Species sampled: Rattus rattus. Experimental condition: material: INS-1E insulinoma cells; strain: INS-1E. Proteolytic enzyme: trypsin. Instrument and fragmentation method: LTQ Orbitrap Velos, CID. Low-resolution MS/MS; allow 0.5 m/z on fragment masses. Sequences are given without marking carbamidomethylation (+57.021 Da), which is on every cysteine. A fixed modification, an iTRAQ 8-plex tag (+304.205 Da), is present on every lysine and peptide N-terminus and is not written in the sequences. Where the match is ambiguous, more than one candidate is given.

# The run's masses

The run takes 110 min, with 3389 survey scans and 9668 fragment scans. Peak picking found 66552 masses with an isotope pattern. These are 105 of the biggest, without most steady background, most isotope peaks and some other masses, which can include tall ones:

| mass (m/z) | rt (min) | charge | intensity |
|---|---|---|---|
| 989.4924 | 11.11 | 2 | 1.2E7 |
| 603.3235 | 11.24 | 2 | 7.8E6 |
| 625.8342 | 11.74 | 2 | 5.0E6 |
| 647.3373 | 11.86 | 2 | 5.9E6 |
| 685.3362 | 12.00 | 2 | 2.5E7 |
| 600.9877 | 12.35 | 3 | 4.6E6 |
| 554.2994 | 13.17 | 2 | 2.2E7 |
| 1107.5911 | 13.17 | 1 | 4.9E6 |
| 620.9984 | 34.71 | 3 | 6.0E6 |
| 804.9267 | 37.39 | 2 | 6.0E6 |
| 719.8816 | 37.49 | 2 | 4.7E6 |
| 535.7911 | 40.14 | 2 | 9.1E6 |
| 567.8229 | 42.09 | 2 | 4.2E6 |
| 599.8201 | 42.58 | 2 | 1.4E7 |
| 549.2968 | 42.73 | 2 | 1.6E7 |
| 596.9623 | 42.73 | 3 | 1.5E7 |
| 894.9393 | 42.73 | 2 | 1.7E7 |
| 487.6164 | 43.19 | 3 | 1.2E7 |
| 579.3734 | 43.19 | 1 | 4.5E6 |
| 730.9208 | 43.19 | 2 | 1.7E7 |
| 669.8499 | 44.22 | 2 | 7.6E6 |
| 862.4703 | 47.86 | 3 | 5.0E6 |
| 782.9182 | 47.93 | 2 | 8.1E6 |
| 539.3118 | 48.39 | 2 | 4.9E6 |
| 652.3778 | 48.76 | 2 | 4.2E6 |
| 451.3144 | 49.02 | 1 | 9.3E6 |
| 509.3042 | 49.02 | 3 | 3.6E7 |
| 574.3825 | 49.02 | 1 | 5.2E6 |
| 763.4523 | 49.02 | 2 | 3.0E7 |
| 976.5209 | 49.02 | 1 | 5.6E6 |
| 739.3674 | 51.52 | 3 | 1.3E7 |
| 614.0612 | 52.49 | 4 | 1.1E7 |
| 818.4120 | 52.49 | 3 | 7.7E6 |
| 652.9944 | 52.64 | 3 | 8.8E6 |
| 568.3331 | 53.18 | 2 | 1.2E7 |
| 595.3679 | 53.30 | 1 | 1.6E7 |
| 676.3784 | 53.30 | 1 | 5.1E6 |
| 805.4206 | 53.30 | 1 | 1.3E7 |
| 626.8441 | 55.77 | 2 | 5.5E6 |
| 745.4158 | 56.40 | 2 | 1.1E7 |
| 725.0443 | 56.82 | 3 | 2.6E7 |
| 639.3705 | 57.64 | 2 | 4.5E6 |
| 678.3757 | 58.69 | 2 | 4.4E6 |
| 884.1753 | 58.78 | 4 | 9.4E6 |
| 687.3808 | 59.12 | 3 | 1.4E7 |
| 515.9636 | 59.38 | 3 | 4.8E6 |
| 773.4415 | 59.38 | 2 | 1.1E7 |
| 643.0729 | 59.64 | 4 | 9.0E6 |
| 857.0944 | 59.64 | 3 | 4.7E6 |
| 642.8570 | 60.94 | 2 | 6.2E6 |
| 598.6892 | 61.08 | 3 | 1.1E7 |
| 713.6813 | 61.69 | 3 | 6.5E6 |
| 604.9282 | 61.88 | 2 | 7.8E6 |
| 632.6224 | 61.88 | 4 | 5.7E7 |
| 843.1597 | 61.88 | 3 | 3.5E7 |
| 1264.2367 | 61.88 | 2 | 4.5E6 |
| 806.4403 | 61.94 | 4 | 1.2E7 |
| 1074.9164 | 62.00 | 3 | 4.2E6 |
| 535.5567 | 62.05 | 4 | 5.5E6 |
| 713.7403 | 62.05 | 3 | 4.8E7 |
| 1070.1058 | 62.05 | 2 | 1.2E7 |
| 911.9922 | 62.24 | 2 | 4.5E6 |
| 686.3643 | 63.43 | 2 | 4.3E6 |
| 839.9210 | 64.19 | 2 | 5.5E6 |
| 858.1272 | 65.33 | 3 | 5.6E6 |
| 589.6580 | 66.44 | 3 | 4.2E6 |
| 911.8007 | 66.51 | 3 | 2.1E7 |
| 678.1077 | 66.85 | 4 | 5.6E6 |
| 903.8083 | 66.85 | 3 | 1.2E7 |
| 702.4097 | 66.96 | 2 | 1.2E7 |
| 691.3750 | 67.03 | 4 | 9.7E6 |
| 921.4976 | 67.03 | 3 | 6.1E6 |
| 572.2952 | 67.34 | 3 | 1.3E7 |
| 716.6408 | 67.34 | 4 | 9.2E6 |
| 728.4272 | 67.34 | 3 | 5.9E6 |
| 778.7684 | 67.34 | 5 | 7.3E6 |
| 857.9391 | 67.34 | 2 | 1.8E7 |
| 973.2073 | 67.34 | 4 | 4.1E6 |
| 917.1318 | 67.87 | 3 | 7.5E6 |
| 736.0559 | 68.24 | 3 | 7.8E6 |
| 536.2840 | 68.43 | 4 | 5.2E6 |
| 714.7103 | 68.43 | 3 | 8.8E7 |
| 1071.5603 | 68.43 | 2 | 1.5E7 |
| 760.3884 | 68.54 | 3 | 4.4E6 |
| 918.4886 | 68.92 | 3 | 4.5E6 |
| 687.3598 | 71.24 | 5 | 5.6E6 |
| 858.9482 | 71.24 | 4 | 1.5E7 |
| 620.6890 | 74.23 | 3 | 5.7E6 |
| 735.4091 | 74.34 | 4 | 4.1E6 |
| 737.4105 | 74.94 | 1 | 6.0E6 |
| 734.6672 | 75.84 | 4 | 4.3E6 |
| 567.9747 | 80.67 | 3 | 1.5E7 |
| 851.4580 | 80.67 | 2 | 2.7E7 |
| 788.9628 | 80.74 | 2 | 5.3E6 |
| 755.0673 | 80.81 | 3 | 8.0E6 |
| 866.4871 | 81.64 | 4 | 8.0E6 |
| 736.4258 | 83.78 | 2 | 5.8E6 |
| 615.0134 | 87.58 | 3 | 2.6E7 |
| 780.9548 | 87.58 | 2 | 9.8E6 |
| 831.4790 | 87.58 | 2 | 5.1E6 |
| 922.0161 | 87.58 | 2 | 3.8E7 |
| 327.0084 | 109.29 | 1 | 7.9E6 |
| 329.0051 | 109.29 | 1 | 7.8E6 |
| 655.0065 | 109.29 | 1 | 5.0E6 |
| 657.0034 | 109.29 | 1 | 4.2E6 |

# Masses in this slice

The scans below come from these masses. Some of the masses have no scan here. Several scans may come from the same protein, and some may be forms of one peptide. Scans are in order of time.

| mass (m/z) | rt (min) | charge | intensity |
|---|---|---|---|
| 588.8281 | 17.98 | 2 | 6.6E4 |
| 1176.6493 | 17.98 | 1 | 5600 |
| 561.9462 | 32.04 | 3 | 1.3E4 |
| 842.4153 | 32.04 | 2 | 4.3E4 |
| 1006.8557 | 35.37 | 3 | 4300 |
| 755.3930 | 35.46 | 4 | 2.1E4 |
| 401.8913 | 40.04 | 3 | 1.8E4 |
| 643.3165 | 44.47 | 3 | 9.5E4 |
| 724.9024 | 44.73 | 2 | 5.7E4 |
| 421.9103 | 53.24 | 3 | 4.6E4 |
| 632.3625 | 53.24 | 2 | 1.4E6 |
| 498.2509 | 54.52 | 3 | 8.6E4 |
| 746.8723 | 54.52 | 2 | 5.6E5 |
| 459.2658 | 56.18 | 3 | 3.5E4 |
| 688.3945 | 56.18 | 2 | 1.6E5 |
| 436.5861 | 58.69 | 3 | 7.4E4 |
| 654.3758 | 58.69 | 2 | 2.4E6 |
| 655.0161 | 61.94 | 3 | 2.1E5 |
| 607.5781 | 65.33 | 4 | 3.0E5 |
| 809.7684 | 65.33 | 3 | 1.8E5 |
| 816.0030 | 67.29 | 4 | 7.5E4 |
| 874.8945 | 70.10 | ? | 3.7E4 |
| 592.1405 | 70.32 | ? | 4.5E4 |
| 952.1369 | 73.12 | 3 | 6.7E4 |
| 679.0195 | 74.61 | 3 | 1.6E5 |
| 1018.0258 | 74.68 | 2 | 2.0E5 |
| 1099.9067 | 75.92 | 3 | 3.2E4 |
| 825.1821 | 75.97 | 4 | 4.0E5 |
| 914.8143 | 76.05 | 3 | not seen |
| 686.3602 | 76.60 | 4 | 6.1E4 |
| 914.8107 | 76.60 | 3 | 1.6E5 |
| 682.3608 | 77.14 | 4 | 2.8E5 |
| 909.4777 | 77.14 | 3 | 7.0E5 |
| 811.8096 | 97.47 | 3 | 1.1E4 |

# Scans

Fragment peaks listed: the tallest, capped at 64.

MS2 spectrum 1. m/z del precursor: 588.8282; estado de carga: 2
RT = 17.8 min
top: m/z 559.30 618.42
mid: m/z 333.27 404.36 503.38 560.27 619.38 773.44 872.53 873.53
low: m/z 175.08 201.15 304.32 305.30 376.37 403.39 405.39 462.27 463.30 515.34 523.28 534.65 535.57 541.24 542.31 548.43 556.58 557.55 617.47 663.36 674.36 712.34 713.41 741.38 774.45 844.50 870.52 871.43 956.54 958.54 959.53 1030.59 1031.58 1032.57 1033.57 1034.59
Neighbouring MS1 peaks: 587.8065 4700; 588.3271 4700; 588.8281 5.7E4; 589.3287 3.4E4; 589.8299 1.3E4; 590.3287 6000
Peak annotations:
y3 +TGR: 333.27
y5 +PE: 559.30
y6 +D: 674.36
y7 +V: 773.44
b1 +V: 404.36
b2 +V: 503.38
b3 +D: 618.42
b5 +PE: 844.50
a1: 376.37
b1 iso1: 405.39
y5 iso1: 560.27
b3 iso1: 619.38
y7 iso1: 774.45
Candidates, best first:
1. VVDPETGR, probability 0.99
Protein: ADP-ribosylation factor-like protein 6-interacting protein 4 (Arl6ip4, Q4V8I5, Rattus norvegicus)

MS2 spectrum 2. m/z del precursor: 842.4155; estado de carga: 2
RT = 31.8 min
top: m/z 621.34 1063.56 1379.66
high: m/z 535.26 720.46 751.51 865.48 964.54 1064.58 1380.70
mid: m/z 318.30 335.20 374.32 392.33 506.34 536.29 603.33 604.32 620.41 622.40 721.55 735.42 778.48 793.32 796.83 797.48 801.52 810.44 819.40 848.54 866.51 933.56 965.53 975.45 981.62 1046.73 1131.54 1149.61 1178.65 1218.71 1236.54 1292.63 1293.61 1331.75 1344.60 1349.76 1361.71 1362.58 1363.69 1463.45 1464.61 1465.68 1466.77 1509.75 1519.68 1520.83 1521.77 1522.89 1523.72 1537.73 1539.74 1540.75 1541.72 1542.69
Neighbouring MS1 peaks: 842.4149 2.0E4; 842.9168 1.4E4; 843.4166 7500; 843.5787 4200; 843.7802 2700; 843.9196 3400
Peak annotations:
y2 +CR: 335.20
y4 +SI: 535.26
y6 +SE: 751.51
y7 +N: 865.48
y8 +V: 964.54
y9 +V: 1063.56
y10 +D: 1178.65
y11 +N: 1292.63
b1 +S: 392.33
b2 +N: 506.34
b3 +D: 621.34
b4 +V: 720.46
b5 +V: 819.40
b6 +N: 933.56
b8 +SE: 1149.61
b9 +S: 1236.54
b10 +I: 1349.76
b11 +C: 1509.75
y2-NH3: 318.30
b3-H2O: 603.33
b5-H2O: 801.52
b8-H2O: 1131.54
b9-H2O: 1218.71
b10-H2O: 1331.75
y4 iso1: 536.29
b3 iso1: 622.40
b4 iso1: 721.55
y7 iso1: 866.51
y8 iso1: 965.53
y9 iso1: 1064.58
y11 iso1: 1293.61
Candidates, best first:
1. SNDVVNSESICR, probability 0.99
Protein: WD repeat and HMG-box DNA-binding protein 1 (Wdhd1, D3ZN63, Rattus norvegicus)

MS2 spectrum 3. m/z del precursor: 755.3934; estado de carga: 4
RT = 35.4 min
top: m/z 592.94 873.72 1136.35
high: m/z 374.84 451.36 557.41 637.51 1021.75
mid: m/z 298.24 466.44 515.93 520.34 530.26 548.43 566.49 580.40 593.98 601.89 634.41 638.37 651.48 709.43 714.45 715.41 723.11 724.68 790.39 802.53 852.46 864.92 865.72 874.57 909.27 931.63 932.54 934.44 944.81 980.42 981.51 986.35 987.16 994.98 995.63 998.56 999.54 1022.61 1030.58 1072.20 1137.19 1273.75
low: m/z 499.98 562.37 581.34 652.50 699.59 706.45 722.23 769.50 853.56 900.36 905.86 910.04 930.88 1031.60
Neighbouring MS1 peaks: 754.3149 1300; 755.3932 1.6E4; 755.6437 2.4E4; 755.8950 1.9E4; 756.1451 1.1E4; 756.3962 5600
Peak annotations:
y1 +K: 451.36
y2 +E: 580.40
y3 +A: 651.48
y4 2+ +P: 374.84
y13 2+: 873.72
y14 2+ +A: 909.27
y15 2+ +A: 944.81
y16 2+ +T: 994.98
b2 +SQ: 520.34
b6: 802.53
b7 +E: 931.63
b7 2+: 466.44
b9 2+ +VT: 566.49
b10 2+ +A: 601.89
b11 +A: 1273.75
b11 2+: 637.51
b18 2+: 1021.75
b19 2+ +T: 1072.20
b20 2+ +Q: 1136.35
y2-H2O: 562.37
b5-NH3: 714.45
b8 2+ or y7-H2O 2+: 515.93
b17 2+ or y16-H2O 2+: 986.35
y2 iso1: 581.34
y3 iso1: 652.50
b7 iso1: 932.54
Candidates, best first:
1. SQGGPAEVTAAPADREEATQPAEK, probability 0.99
Protein: Homeobox protein cut-like 1 (Cux1, P53565, Rattus norvegicus)

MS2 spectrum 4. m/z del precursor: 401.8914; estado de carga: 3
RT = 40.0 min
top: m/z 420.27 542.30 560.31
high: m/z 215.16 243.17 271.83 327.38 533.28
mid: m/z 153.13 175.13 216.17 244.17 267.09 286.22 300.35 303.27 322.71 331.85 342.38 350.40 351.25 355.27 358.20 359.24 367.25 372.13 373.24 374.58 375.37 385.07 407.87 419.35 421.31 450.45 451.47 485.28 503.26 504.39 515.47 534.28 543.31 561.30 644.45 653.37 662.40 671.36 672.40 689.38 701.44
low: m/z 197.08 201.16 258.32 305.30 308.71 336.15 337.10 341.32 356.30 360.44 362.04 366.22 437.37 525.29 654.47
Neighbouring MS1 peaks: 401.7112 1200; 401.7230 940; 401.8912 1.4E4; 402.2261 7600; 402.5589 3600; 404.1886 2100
Peak annotations:
y1 +R: 175.13
y2 +Q: 303.27
y4 +LS: 503.26
y5 +G: 560.31
y6 +E[Dehydrated]: 671.36
y6 2+: 336.15
b1 +D: 420.27
b2 +L: 533.28
b3 +E[Dehydrated]: 644.45
b4 +G: 701.44
b4 2+: 351.25
b5 2+ +L: 407.87
y4-H2O: 485.28
y4-H2O 2+: 243.17
y5-H2O 2+: 271.83
y6-H2O: 653.37
y6-H2O 2+: 327.38
b4-H2O 2+: 342.38
b1 iso1: 421.31
y4 iso1: 504.39
b2 iso1: 534.28
y5 iso1: 561.30
y6-H2O iso1: 654.47
y6 iso1: 672.40
Candidates, best first:
1. DLE[Dehydrated]GLSQR, probability 0.85
2. something unlisted, probability 0.15
Protein: Myosin-9 (Myh9, Q62812, Rattus norvegicus)

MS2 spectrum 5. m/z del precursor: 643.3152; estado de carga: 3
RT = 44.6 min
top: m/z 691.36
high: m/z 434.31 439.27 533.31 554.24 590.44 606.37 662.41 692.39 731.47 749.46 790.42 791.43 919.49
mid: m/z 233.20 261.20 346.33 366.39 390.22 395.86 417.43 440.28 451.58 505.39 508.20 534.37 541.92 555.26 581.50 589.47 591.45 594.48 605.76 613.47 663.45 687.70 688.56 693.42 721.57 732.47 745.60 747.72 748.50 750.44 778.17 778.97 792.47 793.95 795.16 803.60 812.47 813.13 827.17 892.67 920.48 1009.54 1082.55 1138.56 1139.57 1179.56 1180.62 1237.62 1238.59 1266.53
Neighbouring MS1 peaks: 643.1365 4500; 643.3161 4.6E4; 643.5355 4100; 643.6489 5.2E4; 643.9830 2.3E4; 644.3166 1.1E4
Peak annotations:
y3 +YTR: 439.27
y4 +D: 554.24
y5 +H: 691.36
y5 2+: 346.33
y6 +V: 790.42
y6 2+: 395.86
y7 +E: 919.49
y8 +Y: 1082.55
y8 2+: 541.92
y9 +P: 1179.56
y9 2+: 590.44
y10 +S: 1266.53
b1 +E: 434.31
b2 +V: 533.31
b3 +E: 662.41
b4 +S: 749.46
b6 +PY: 1009.54
b7 +E: 1138.56
b8 +V: 1237.62
b10 2+ +HD: 745.60
b11 2+ +Y: 827.17
y9-H2O 2+: 581.50
b4-H2O: 731.47
y3 iso1: 440.28
b2 iso1: 534.37
y4 iso1: 555.26
b3 iso1: 663.45
y5 iso1: 692.39
b4-H2O iso1: 732.47
b4 iso1: 750.44
y7 iso1: 920.48
b7 iso1: 1139.57
y9 iso1: 1180.62
b8 iso1: 1238.59
Candidates, best first:
1. EVESPYEVHDYTR, probability 0.99
Protein: GRB10 interacting GYF protein 2 (Gigyf2, A0A096MKC0, Rattus norvegicus)

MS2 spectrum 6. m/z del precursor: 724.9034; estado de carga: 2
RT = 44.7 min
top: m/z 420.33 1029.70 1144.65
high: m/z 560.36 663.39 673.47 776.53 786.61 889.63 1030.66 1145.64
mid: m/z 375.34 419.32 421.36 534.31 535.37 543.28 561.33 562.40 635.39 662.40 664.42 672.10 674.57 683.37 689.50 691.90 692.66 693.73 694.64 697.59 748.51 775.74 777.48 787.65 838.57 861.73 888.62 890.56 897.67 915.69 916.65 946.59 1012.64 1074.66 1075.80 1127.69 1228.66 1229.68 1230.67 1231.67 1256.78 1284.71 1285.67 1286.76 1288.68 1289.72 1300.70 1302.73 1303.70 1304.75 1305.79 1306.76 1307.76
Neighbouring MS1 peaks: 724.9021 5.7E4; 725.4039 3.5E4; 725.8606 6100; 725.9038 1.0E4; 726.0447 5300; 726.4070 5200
Peak annotations:
y3 +TVR: 375.34
y5 +GQ: 560.36
y6 +I: 673.47
y7 +L: 786.61
y8 +E: 915.69
y9 +N: 1029.70
b1 +D: 420.33
b2 +N: 534.31
b3 +E: 663.39
b4 +L: 776.53
b5 +I: 889.63
b6 +G: 946.59
b7 +Q: 1074.66
y8-H2O: 897.67
y9-NH3: 1012.64
b9-H2O: 1256.78
a3: 635.39
a4: 748.51
b1 iso1: 421.36
b2 iso1: 535.37
y5 iso1: 561.33
b3 iso1: 664.42
y6 iso1: 674.57
b4 iso1: 777.48
y7 iso1: 787.65
b5 iso1: 890.56
y8 iso1: 916.65
y9 iso1: 1030.66
b7 iso1: 1075.80
Candidates, best first:
1. DNELIGQTVR, probability 0.99
Protein: Transcription elongation factor SPT5 (Supt5h, A0A8I5ZR84, Rattus norvegicus)

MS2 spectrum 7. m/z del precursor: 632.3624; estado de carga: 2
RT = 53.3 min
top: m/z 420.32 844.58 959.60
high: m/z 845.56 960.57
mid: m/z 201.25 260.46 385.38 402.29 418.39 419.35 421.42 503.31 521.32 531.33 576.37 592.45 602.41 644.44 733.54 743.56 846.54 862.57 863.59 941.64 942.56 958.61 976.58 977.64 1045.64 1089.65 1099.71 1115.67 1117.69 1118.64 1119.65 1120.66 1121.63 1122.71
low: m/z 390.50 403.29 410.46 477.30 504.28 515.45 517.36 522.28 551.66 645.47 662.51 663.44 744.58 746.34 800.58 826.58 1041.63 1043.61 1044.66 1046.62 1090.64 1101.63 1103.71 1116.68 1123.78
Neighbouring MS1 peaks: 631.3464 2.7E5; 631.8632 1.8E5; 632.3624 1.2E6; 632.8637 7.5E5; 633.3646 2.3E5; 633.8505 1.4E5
Peak annotations:
y3 +NLR: 402.29
y4 +E: 531.33
y5 +I: 644.44
y6 +V: 743.56
y7 +T: 844.58
b1 +D: 420.32
b2 +T: 521.32
b4 +VI: 733.54
b5 +E: 862.57
b6 +N: 976.58
b7 +L: 1089.65
y3-NH3: 385.38
y7-H2O: 826.58
b2-H2O: 503.31
b3-H2O: 602.41
b6-H2O: 958.61
b6-NH3: 959.60
a3: 592.45
y3 iso1: 403.29
b1 iso1: 421.42
b2 iso1: 522.28
y5 iso1: 645.47
y6 iso1: 744.58
y7 iso1: 845.56
b5 iso1: 863.59
b6-NH3 iso1: 960.57
b6 iso1: 977.64
b7 iso1: 1090.64
Candidates, best first:
1. DTVIENLR, probability 0.99
Protein: General vesicular transport factor p115 (Uso1, P41542, Rattus norvegicus)

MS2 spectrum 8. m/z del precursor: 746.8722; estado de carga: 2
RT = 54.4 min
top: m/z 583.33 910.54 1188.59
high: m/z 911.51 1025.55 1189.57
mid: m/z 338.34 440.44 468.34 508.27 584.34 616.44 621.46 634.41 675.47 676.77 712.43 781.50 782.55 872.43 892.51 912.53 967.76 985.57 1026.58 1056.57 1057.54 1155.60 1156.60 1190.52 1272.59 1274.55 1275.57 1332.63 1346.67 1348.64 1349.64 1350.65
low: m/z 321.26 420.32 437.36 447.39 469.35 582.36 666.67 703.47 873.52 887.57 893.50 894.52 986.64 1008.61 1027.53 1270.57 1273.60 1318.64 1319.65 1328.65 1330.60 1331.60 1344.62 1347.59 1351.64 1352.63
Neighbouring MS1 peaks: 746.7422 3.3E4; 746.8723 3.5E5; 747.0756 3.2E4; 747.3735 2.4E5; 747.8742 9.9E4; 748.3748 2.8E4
Peak annotations:
y2 +YR: 338.34
y3 +V: 437.36
y4 +A: 508.27
y5 +L: 621.46
y6 +C: 781.50
y7 +E: 910.54
y8 +D: 1025.55
b1 +Y: 468.34
b2 +D: 583.33
b3 +E: 712.43
b4 +C: 872.43
b5 +L: 985.57
b6 +A: 1056.57
b7 +V: 1155.60
b8 +Y: 1318.64
y2-NH3: 321.26
y3-NH3: 420.32
y7-H2O: 892.51
y8-NH3: 1008.61
a1: 440.44
b1 iso1: 469.35
b2 iso1: 584.34
y6 iso1: 782.55
b4 iso1: 873.52
y7 iso1: 911.51
b5 iso1: 986.64
y8 iso1: 1026.58
b6 iso1: 1057.54
b7 iso1: 1156.60
b8 iso1: 1319.65
Candidates, best first:
1. YDECLAVYR, probability 0.99
Protein: Signal recognition particle subunit SRP72 (rCG_57035, A6JCW4, Rattus norvegicus)

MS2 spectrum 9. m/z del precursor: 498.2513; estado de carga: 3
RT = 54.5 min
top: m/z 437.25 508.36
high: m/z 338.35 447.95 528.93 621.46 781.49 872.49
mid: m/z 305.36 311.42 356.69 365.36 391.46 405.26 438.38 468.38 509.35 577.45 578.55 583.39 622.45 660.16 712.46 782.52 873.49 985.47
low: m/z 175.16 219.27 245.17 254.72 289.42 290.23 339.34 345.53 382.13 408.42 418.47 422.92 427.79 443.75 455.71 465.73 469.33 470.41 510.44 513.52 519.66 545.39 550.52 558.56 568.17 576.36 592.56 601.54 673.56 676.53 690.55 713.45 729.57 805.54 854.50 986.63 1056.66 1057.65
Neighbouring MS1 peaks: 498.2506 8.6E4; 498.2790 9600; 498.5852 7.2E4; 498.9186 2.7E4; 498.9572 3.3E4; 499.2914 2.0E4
Same neutral mass as scan 8, at another charge and at about the same time. Recurring here: that scan's b4, b5, b6, y2, y3, y4, y5 and y6.
Peak annotations:
y1 +R: 175.16
y2 +Y: 338.35
y3 +V: 437.25
y3 2+: 219.27
y4 +A: 508.36
y4 2+: 254.72
y5 +L: 621.46
y5 2+: 311.42
y6 +C: 781.49
y6 2+: 391.46
y7 2+ +E: 455.71
y8 2+ +D: 513.52
b1 +Y: 468.38
b2 +D: 583.39
b3 +E: 712.46
b4 +C: 872.49
b5 +L: 985.47
b6 +A: 1056.66
b6 2+: 528.93
b7 2+ +V: 578.55
b8 2+ +Y: 660.16
b4-H2O 2+: 427.79
y3 iso1: 438.38
b1 iso1: 469.33
y4 iso1: 509.35
y5 iso1: 622.45
b3 iso1: 713.45
y6 iso1: 782.52
b4 iso1: 873.49
b5 iso1: 986.63
b6 iso1: 1057.65
Candidates, best first:
1. YDECLAVYR, probability 0.99
Protein: Signal recognition particle subunit SRP72 (rCG_57035, A6JCW4, Rattus norvegicus)

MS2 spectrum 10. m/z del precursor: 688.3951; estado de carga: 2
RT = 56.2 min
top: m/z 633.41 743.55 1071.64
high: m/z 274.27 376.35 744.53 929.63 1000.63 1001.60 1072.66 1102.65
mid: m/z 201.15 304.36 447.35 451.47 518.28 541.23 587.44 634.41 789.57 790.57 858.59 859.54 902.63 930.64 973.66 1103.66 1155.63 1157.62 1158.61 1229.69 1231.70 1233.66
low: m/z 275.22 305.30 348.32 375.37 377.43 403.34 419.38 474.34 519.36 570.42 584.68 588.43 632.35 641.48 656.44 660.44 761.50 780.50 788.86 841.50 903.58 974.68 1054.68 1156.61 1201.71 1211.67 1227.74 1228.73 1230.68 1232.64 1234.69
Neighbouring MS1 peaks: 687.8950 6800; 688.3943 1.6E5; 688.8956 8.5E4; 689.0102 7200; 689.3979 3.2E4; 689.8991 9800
Peak annotations:
y2 +VR: 274.27
y3 +E: 403.34
y4 +A: 474.34
y5 +L: 587.44
y7 +GV: 743.55
y8 +D: 858.59
y9 +A: 929.63
y10 +A: 1000.63
b1 +A: 376.35
b2 +A: 447.35
b3 +A: 518.28
b4 +D: 633.41
b6 +GV: 789.57
b7 +L: 902.63
b8 +A: 973.66
b9 +E: 1102.65
b10 +V: 1201.71
y5-NH3: 570.42
y8-NH3: 841.50
a1: 348.32
a2: 419.38
a6: 761.50
b1 iso1: 377.43
b3 iso1: 519.36
y5 iso1: 588.43
b4 iso1: 634.41
y7 iso1: 744.53
b6 iso1: 790.57
y8 iso1: 859.54
b7 iso1: 903.58
y9 iso1: 930.64
b8 iso1: 974.68
y10 iso1: 1001.60
b9 iso1: 1103.66
Candidates, best first:
1. AAADGVLAEVR, probability 0.99
Protein: Programmed cell death 7 (Pdcd7, A0ABK0LAZ8, Rattus norvegicus)

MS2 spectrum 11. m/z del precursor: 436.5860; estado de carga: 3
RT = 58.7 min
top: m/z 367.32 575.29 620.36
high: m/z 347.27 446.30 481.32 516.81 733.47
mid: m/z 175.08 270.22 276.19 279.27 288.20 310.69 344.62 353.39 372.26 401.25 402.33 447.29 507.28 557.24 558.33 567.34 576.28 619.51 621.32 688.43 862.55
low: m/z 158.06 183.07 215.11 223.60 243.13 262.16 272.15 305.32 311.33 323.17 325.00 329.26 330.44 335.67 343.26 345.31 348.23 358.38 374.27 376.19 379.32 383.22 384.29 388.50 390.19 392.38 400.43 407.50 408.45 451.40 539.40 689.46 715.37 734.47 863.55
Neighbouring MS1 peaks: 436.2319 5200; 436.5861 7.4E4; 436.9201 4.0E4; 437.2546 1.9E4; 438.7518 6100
Peak annotations:
y1 +R: 175.08
y2 +T: 276.19
y3 +A: 347.27
y4 +V: 446.30
y4 2+: 223.60
y5 +E: 575.29
y5 2+: 288.20
y6 +I: 688.43
y6 2+: 344.62
y7 2+ +L: 401.25
b2 +SD: 507.28
b3 +L: 620.36
b3 2+: 310.69
b4 +I: 733.47
b4 2+: 367.32
b5 +E: 862.55
b6 2+ +V: 481.32
b7 2+ +A: 516.81
b8 2+ +T: 567.34
y3-H2O: 329.26
y5-H2O 2+: 279.27
y4 iso1: 447.29
y5 iso1: 576.28
b3 iso1: 621.32
y6 iso1: 689.46
b4 iso1: 734.47
b5 iso1: 863.55
Candidates, best first:
1. SDLIEVATR, probability 0.99
Protein: Tyrosine-protein kinase BAZ1B (Baz1b, A6J0E2, Rattus norvegicus)

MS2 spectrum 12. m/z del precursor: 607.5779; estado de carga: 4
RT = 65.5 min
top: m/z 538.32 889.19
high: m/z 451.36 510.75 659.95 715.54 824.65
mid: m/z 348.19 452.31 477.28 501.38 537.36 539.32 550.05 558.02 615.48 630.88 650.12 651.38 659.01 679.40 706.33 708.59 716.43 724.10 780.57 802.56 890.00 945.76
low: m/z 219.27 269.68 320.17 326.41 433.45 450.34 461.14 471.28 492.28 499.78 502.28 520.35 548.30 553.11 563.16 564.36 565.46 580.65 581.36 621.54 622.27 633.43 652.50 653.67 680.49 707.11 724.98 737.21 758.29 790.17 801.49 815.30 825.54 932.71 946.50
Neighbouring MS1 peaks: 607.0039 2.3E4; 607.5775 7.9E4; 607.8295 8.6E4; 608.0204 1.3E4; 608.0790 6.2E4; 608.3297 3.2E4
Peak annotations:
y1 +K: 451.36
y2 +S: 538.32
y3 +L: 651.38
b2 +FE: 581.36
b9 2+: 630.88
b11 2+ +VA: 715.54
b13 2+ +SM: 824.65
b14 2+ +Q: 889.19
b15 2+ +L: 945.76
y2 iso1: 539.32
Candidates, best first:
1. FEVSHGPSDVASMQLSK, probability 0.85
2. something unlisted, probability 0.15
Protein: Cadherin, EGF LAG seven-pass G-type receptor 1 (Celsr1, A0ABK0LG69, Rattus norvegicus)

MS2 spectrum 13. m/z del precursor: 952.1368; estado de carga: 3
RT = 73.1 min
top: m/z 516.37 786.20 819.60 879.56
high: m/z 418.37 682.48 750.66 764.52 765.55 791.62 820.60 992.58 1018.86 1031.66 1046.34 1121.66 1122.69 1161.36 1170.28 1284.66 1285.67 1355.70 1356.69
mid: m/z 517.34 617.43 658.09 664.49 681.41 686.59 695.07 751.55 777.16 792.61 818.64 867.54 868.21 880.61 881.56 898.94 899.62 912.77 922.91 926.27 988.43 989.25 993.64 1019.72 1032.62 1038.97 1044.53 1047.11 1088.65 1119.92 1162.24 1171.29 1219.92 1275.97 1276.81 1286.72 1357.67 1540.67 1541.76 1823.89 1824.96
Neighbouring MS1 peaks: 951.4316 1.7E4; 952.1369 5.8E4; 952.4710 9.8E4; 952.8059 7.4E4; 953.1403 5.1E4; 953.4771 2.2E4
Peak annotations:
y4: 516.37
y5 +T: 617.43
y6 +F: 764.52
y7 +D: 879.56
y8 +I: 992.58
y9 +E: 1121.66
y10 +Y: 1284.66
y11 +A: 1355.70
y13 +GQ: 1540.67
y16 +GPE: 1823.89
y16 2+: 912.77
y18 2+ +PD: 1018.86
b1 +I: 418.37
b3 +TY: 682.48
b4 +H: 819.60
b6 +PD: 1031.66
b7 +G: 1088.65
b9 2+ +PE: 658.09
b10 2+ +G: 686.59
b11 2+ +Q: 750.66
b12 2+ +A: 786.20
b13 2+ +Y: 867.54
b15 2+ +EI: 988.43
b16 2+ +D: 1046.34
b17 2+ +F: 1119.92
b18 2+ +T: 1170.28
b3-H2O: 664.49
b12-H2O 2+: 777.16
b18-H2O 2+: 1161.36
y4 iso1: 517.34
y6 iso1: 765.55
b4 iso1: 820.60
y7 iso1: 880.61
y8 iso1: 993.64
b6 iso1: 1032.62
y9 iso1: 1122.69
y10 iso1: 1285.67
y11 iso1: 1356.69
y13 iso1: 1541.76
y16 iso1: 1824.96
Candidates, best first:
1. ITYHPDGPEGQAYEIDFTPPFR, probability 0.99
Protein: Lysine--tRNA ligase (Kars1, Q5XIM7, Rattus norvegicus)

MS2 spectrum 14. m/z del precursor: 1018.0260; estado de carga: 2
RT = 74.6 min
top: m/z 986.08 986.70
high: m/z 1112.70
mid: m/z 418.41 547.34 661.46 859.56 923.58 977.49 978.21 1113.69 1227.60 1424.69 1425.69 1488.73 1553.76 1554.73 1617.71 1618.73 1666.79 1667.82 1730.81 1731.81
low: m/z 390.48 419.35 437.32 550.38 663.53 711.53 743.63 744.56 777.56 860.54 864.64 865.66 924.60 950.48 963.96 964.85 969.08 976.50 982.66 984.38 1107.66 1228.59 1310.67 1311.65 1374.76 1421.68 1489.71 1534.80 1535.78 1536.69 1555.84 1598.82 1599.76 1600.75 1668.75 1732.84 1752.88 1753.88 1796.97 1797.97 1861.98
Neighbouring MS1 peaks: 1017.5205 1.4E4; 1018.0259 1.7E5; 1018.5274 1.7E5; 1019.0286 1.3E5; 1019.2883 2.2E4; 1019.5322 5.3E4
Peak annotations:
y3 +YVR: 437.32
y4 +L: 550.38
y5 +L: 663.53
y6 +N: 777.56
y7 +S: 864.64
y9 +TF: 1112.70
y10 +D: 1227.60
y11 +M[Oxidation]: 1374.76
y12 +N: 1488.73
y13 +E: 1617.71
b1 +I: 418.41
b2 +E: 547.34
b3 +N: 661.46
b5 +M[Oxidation]D: 923.58
b11: 1598.82
y13-H2O: 1599.76
a1: 390.48
y7 iso1: 865.66
b5 iso1: 924.60
y9 iso1: 1113.69
y10 iso1: 1228.59
y12 iso1: 1489.71
y13 iso1: 1618.73
Candidates, best first:
1. IENM[Oxidation]DTFSNLLYVR, probability 0.99
Protein: Cell division cycle 23 (Cdc23, A0A8I6AB31, Rattus norvegicus)

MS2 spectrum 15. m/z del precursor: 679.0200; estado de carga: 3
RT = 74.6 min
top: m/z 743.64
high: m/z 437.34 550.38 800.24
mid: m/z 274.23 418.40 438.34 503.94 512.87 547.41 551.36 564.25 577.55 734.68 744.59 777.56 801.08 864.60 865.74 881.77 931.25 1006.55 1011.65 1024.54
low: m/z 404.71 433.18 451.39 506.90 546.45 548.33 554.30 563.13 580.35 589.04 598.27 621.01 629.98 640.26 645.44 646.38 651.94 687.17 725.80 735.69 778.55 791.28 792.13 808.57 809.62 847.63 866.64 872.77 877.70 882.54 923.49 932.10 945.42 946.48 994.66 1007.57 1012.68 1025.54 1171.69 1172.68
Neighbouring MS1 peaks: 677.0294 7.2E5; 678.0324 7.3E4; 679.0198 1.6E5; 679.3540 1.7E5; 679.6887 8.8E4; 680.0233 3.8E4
The same neutral mass as scan 14, in a different charge state and at about the same time. Shared peaks include scan 14's b1, b2, b5, y3, y4, y6 and y7.
Peak annotations:
y2 +VR: 274.23
y3 +Y: 437.34
y4 +L: 550.38
y6 +NL: 777.56
y7 +S: 864.60
y8 +F: 1011.65
b1 +I: 418.40
b2 +E: 547.41
b4 +NM[Oxidation]: 808.57
b5 +D: 923.49
b6 +T: 1024.54
b6 2+: 512.87
b7 +F: 1171.69
b8 2+ +S: 629.98
b10 2+ +NL: 743.64
b11 2+ +L: 800.24
b12 2+ +Y: 881.77
b13 2+ +V: 931.25
y5-H2O: 645.44
b6-H2O: 1006.55
b7-H2O 2+: 577.55
b10-H2O 2+: 734.68
y3 iso1: 438.34
b2 iso1: 548.33
y4 iso1: 551.36
y6 iso1: 778.55
y7 iso1: 865.74
y8 iso1: 1012.68
b6 iso1: 1025.54
b7 iso1: 1172.68
Candidates, best first:
1. IENM[Oxidation]DTFSNLLYVR, probability 0.99
Protein: Cell division cycle 23 (Cdc23, A0A8I6AB31, Rattus norvegicus)

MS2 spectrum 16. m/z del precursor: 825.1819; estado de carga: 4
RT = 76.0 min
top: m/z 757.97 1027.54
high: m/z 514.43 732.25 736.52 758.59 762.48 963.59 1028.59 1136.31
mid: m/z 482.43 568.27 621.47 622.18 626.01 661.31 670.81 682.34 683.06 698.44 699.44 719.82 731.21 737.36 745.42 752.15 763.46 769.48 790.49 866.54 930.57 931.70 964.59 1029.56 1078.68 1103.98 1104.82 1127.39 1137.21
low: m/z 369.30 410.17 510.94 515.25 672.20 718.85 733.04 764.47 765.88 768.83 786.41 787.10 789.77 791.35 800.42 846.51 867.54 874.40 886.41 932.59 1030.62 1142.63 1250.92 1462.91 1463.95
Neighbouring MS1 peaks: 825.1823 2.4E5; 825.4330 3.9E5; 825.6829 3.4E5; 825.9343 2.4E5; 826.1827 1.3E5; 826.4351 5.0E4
Peak annotations:
y6: 762.48
y8 +PA: 930.57
y9 +P: 1027.54
y9 2+: 514.43
y10 +D: 1142.63
y12 2+ +FM[Oxidation]: 718.85
b1 2+ +K: 369.30
b4 2+ +LGI: 510.94
b6 +DD: 1250.92
b6 2+: 626.01
b7 2+ +L: 682.34
b8 +V: 1462.91
b8 2+: 732.25
b11 3+ +HFD: 621.47
b12 3+ +F: 670.81
b13 2+ +M[Oxidation]: 1078.68
b13 3+: 719.82
b14 2+ +D: 1136.31
b14 3+: 757.97
b15 3+ +P: 790.49
y6-NH3: 745.42
y6 iso1: 763.46
y9 iso1: 1028.59
b8 iso1: 1463.95
Candidates, best first:
1. KLGIDDLVHFDFM[Oxidation]DPPAPETLM[Oxidation]R, probability 0.99
Protein: RNA helicase (Dhx15, D3ZD97, Rattus norvegicus)

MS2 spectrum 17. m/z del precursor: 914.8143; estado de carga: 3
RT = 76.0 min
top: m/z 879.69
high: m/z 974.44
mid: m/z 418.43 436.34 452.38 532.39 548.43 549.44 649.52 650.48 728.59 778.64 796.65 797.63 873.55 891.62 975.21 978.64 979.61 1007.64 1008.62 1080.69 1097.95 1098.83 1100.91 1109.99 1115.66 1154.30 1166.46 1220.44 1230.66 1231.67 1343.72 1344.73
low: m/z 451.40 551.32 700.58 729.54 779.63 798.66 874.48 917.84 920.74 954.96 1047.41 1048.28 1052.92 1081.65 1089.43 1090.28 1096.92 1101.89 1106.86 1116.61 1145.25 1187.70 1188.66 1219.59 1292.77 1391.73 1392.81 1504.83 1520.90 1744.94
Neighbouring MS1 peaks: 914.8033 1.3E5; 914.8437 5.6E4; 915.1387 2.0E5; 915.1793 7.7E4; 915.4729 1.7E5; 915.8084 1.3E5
Peak annotations: none made
Candidates, best first: not identified

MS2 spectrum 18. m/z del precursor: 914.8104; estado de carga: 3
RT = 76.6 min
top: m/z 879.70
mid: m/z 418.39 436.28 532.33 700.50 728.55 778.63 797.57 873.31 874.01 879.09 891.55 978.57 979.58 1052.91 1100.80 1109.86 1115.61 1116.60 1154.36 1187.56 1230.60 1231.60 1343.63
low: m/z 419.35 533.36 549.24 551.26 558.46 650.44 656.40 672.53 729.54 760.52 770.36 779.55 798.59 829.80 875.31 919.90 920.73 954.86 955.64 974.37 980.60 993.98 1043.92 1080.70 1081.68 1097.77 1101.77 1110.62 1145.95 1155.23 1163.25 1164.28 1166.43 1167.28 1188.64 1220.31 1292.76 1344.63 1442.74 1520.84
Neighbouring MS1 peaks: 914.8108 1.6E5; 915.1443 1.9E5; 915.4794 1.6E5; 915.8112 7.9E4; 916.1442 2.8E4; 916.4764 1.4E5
Peak annotations: none made
Candidates, best first: not identified

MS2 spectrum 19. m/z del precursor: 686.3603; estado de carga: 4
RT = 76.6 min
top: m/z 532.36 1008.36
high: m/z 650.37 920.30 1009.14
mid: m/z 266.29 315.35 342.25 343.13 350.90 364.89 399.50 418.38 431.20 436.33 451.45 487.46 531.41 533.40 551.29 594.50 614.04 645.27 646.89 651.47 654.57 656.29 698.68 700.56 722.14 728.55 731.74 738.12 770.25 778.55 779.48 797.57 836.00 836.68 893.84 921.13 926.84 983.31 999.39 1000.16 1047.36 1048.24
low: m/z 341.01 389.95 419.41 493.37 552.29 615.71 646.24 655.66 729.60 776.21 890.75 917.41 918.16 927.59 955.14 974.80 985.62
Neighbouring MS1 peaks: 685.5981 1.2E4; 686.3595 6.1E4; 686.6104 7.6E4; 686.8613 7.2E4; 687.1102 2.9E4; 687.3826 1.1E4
Peak annotations:
y3 +FNR: 436.33
y4 +D: 551.29
y5 +V: 650.37
y12 2+: 722.14
y14 2+ +DL: 836.00
y17 2+ +CP[Oxidation]A: 1008.36
y19 3+ +PV: 738.12
b1 +I: 418.38
b2 +N: 532.36
b4 +PV: 728.55
b4 2+: 364.89
b14 2+: 926.84
b15 2+ +I: 983.31
b16 2+ +Q: 1047.36
y6 or y13 2+: 778.55
b1 iso1: 419.41
b2 iso1: 533.40
y4 iso1: 552.29
y5 iso1: 651.47
b4 iso1: 729.60
Candidates, best first:
1. INPVCP[Oxidation]ADLVIDHSIQVDFNR, probability 0.55
2. INP[Oxidation]VCPADLVIDHSIQVDFNR, probability 0.10
3. something unlisted, probability 0.35
Localization is not certain.
Protein: Aconitase 1 (Aco1, A0A8I5ZLC2, Rattus norvegicus), if the peptide is right

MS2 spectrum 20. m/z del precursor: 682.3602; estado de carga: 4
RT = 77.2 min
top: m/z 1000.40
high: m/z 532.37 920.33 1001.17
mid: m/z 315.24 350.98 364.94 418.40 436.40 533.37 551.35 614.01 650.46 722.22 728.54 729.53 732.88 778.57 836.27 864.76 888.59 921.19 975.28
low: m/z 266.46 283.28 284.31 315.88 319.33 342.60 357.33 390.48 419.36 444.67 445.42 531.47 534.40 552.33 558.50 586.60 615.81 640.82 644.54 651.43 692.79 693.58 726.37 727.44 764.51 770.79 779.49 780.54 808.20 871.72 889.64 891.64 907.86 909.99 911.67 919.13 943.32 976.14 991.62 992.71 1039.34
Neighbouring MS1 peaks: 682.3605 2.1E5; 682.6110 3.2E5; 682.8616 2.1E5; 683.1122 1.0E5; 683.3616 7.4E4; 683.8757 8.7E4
Peak annotations:
y3 +FNR: 436.40
y4 +D: 551.35
y5 +V: 650.46
y7 +IQ: 891.64
y14 2+: 836.27
y15 2+ +A: 871.72
y16 2+ +P: 920.33
y16 3+: 614.01
y17 2+ +C: 1000.40
b1 +I: 418.40
b2 +N: 532.37
b3 2+ +P: 315.24
b4 +V: 728.54
b4 2+: 364.94
b5 +C: 888.59
b15 2+: 975.28
b16 2+ +Q: 1039.34
a1: 390.48
y6 or y13 2+: 778.57
b1 iso1: 419.36
y4 iso1: 552.33
y5 iso1: 651.43
b4 iso1: 729.53
b5 iso1: 889.64
Candidates, best first:
1. INPVCPADLVIDHSIQVDFNR, probability 0.99
Protein: Aconitase 1 (Aco1, A0A8I5ZLC2, Rattus norvegicus)

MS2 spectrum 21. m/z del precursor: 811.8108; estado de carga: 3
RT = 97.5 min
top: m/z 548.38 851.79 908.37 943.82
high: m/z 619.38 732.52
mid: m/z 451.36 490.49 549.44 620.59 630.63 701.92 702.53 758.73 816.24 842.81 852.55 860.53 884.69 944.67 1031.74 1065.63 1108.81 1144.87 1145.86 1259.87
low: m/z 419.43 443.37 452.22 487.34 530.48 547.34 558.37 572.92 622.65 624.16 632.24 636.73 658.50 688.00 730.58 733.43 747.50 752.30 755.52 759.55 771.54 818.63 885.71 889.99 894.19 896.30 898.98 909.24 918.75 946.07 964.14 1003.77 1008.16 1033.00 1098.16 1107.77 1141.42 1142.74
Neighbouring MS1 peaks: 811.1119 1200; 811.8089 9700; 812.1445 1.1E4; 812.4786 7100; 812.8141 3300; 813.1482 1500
Peak annotations: none made
Candidates, best first: unassigned

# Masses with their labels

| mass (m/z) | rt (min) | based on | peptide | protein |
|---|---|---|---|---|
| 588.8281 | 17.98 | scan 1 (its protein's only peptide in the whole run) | VVDPETGR | Arl6ip4 (rests on one peptide) |
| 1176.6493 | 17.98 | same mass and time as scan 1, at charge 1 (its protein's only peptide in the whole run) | VVDPETGR | Arl6ip4 (rests on one peptide) |
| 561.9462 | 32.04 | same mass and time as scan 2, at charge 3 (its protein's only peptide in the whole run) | SNDVVNSESICR | Wdhd1 (rests on one peptide) |
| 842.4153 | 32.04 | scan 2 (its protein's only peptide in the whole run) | SNDVVNSESICR | Wdhd1 (rests on one peptide) |
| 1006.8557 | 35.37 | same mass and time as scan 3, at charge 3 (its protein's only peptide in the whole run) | SQGGPAEVTAAPADREEATQPAEK | Cux1 (rests on one peptide) |
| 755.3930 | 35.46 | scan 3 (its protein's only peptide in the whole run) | SQGGPAEVTAAPADREEATQPAEK | Cux1 (rests on one peptide) |
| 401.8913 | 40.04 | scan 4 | DLE[Dehydrated]GLSQR | Myh9 |
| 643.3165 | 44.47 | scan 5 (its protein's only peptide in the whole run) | EVESPYEVHDYTR | Gigyf2 (rests on one peptide) |
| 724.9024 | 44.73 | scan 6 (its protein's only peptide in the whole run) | DNELIGQTVR | Supt5h (rests on one peptide) |
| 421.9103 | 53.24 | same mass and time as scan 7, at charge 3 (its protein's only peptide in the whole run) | DTVIENLR | Uso1 (rests on one peptide) |
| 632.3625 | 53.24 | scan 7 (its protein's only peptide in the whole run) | DTVIENLR | Uso1 (rests on one peptide) |
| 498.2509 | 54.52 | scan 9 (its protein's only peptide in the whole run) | YDECLAVYR | Signal recognition particle subunit SRP72 (A6JCW4) (rests on one peptide) |
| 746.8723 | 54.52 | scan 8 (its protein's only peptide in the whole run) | YDECLAVYR | Signal recognition particle subunit SRP72 (A6JCW4) (rests on one peptide) |
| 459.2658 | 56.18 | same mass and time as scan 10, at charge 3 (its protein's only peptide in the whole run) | AAADGVLAEVR | Pdcd7 (rests on one peptide) |
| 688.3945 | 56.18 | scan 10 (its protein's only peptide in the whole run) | AAADGVLAEVR | Pdcd7 (rests on one peptide) |
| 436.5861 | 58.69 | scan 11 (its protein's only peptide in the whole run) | SDLIEVATR | Baz1b (rests on one peptide) |
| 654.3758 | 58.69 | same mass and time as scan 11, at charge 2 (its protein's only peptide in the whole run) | SDLIEVATR | Baz1b (rests on one peptide) |
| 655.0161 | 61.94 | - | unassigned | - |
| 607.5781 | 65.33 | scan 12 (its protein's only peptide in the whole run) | FEVSHGPSDVASMQLSK | Celsr1 (rests on one peptide) |
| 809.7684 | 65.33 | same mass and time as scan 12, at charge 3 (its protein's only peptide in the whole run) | FEVSHGPSDVASMQLSK | Celsr1 (rests on one peptide) |
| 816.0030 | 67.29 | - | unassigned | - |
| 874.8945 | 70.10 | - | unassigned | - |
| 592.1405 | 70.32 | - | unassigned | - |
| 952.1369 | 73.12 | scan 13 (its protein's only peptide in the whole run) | ITYHPDGPEGQAYEIDFTPPFR | Kars1 (rests on one peptide) |
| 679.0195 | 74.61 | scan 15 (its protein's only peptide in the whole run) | IENM[Oxidation]DTFSNLLYVR | Cdc23 (rests on one peptide) |
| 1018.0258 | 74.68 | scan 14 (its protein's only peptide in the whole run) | IENM[Oxidation]DTFSNLLYVR | Cdc23 (rests on one peptide) |
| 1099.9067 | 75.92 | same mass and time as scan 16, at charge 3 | KLGIDDLVHFDFM[Oxidation]DPPAPETLM[Oxidation]R | Dhx15 |
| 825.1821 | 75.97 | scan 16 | KLGIDDLVHFDFM[Oxidation]DPPAPETLM[Oxidation]R | Dhx15 |
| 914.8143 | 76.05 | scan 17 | unassigned | - |
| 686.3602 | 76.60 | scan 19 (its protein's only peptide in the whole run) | INPVCP[Oxidation]ADLVIDHSIQVDFNR (uncertain) | Aco1, if the peptide is right (rests on one peptide) |
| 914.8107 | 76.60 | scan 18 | unassigned | - |
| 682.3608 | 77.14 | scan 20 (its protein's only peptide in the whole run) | INPVCPADLVIDHSIQVDFNR | Aco1 (rests on one peptide) |
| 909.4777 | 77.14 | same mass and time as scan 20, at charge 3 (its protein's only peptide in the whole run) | INPVCPADLVIDHSIQVDFNR | Aco1 (rests on one peptide) |
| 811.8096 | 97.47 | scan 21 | unassigned | - |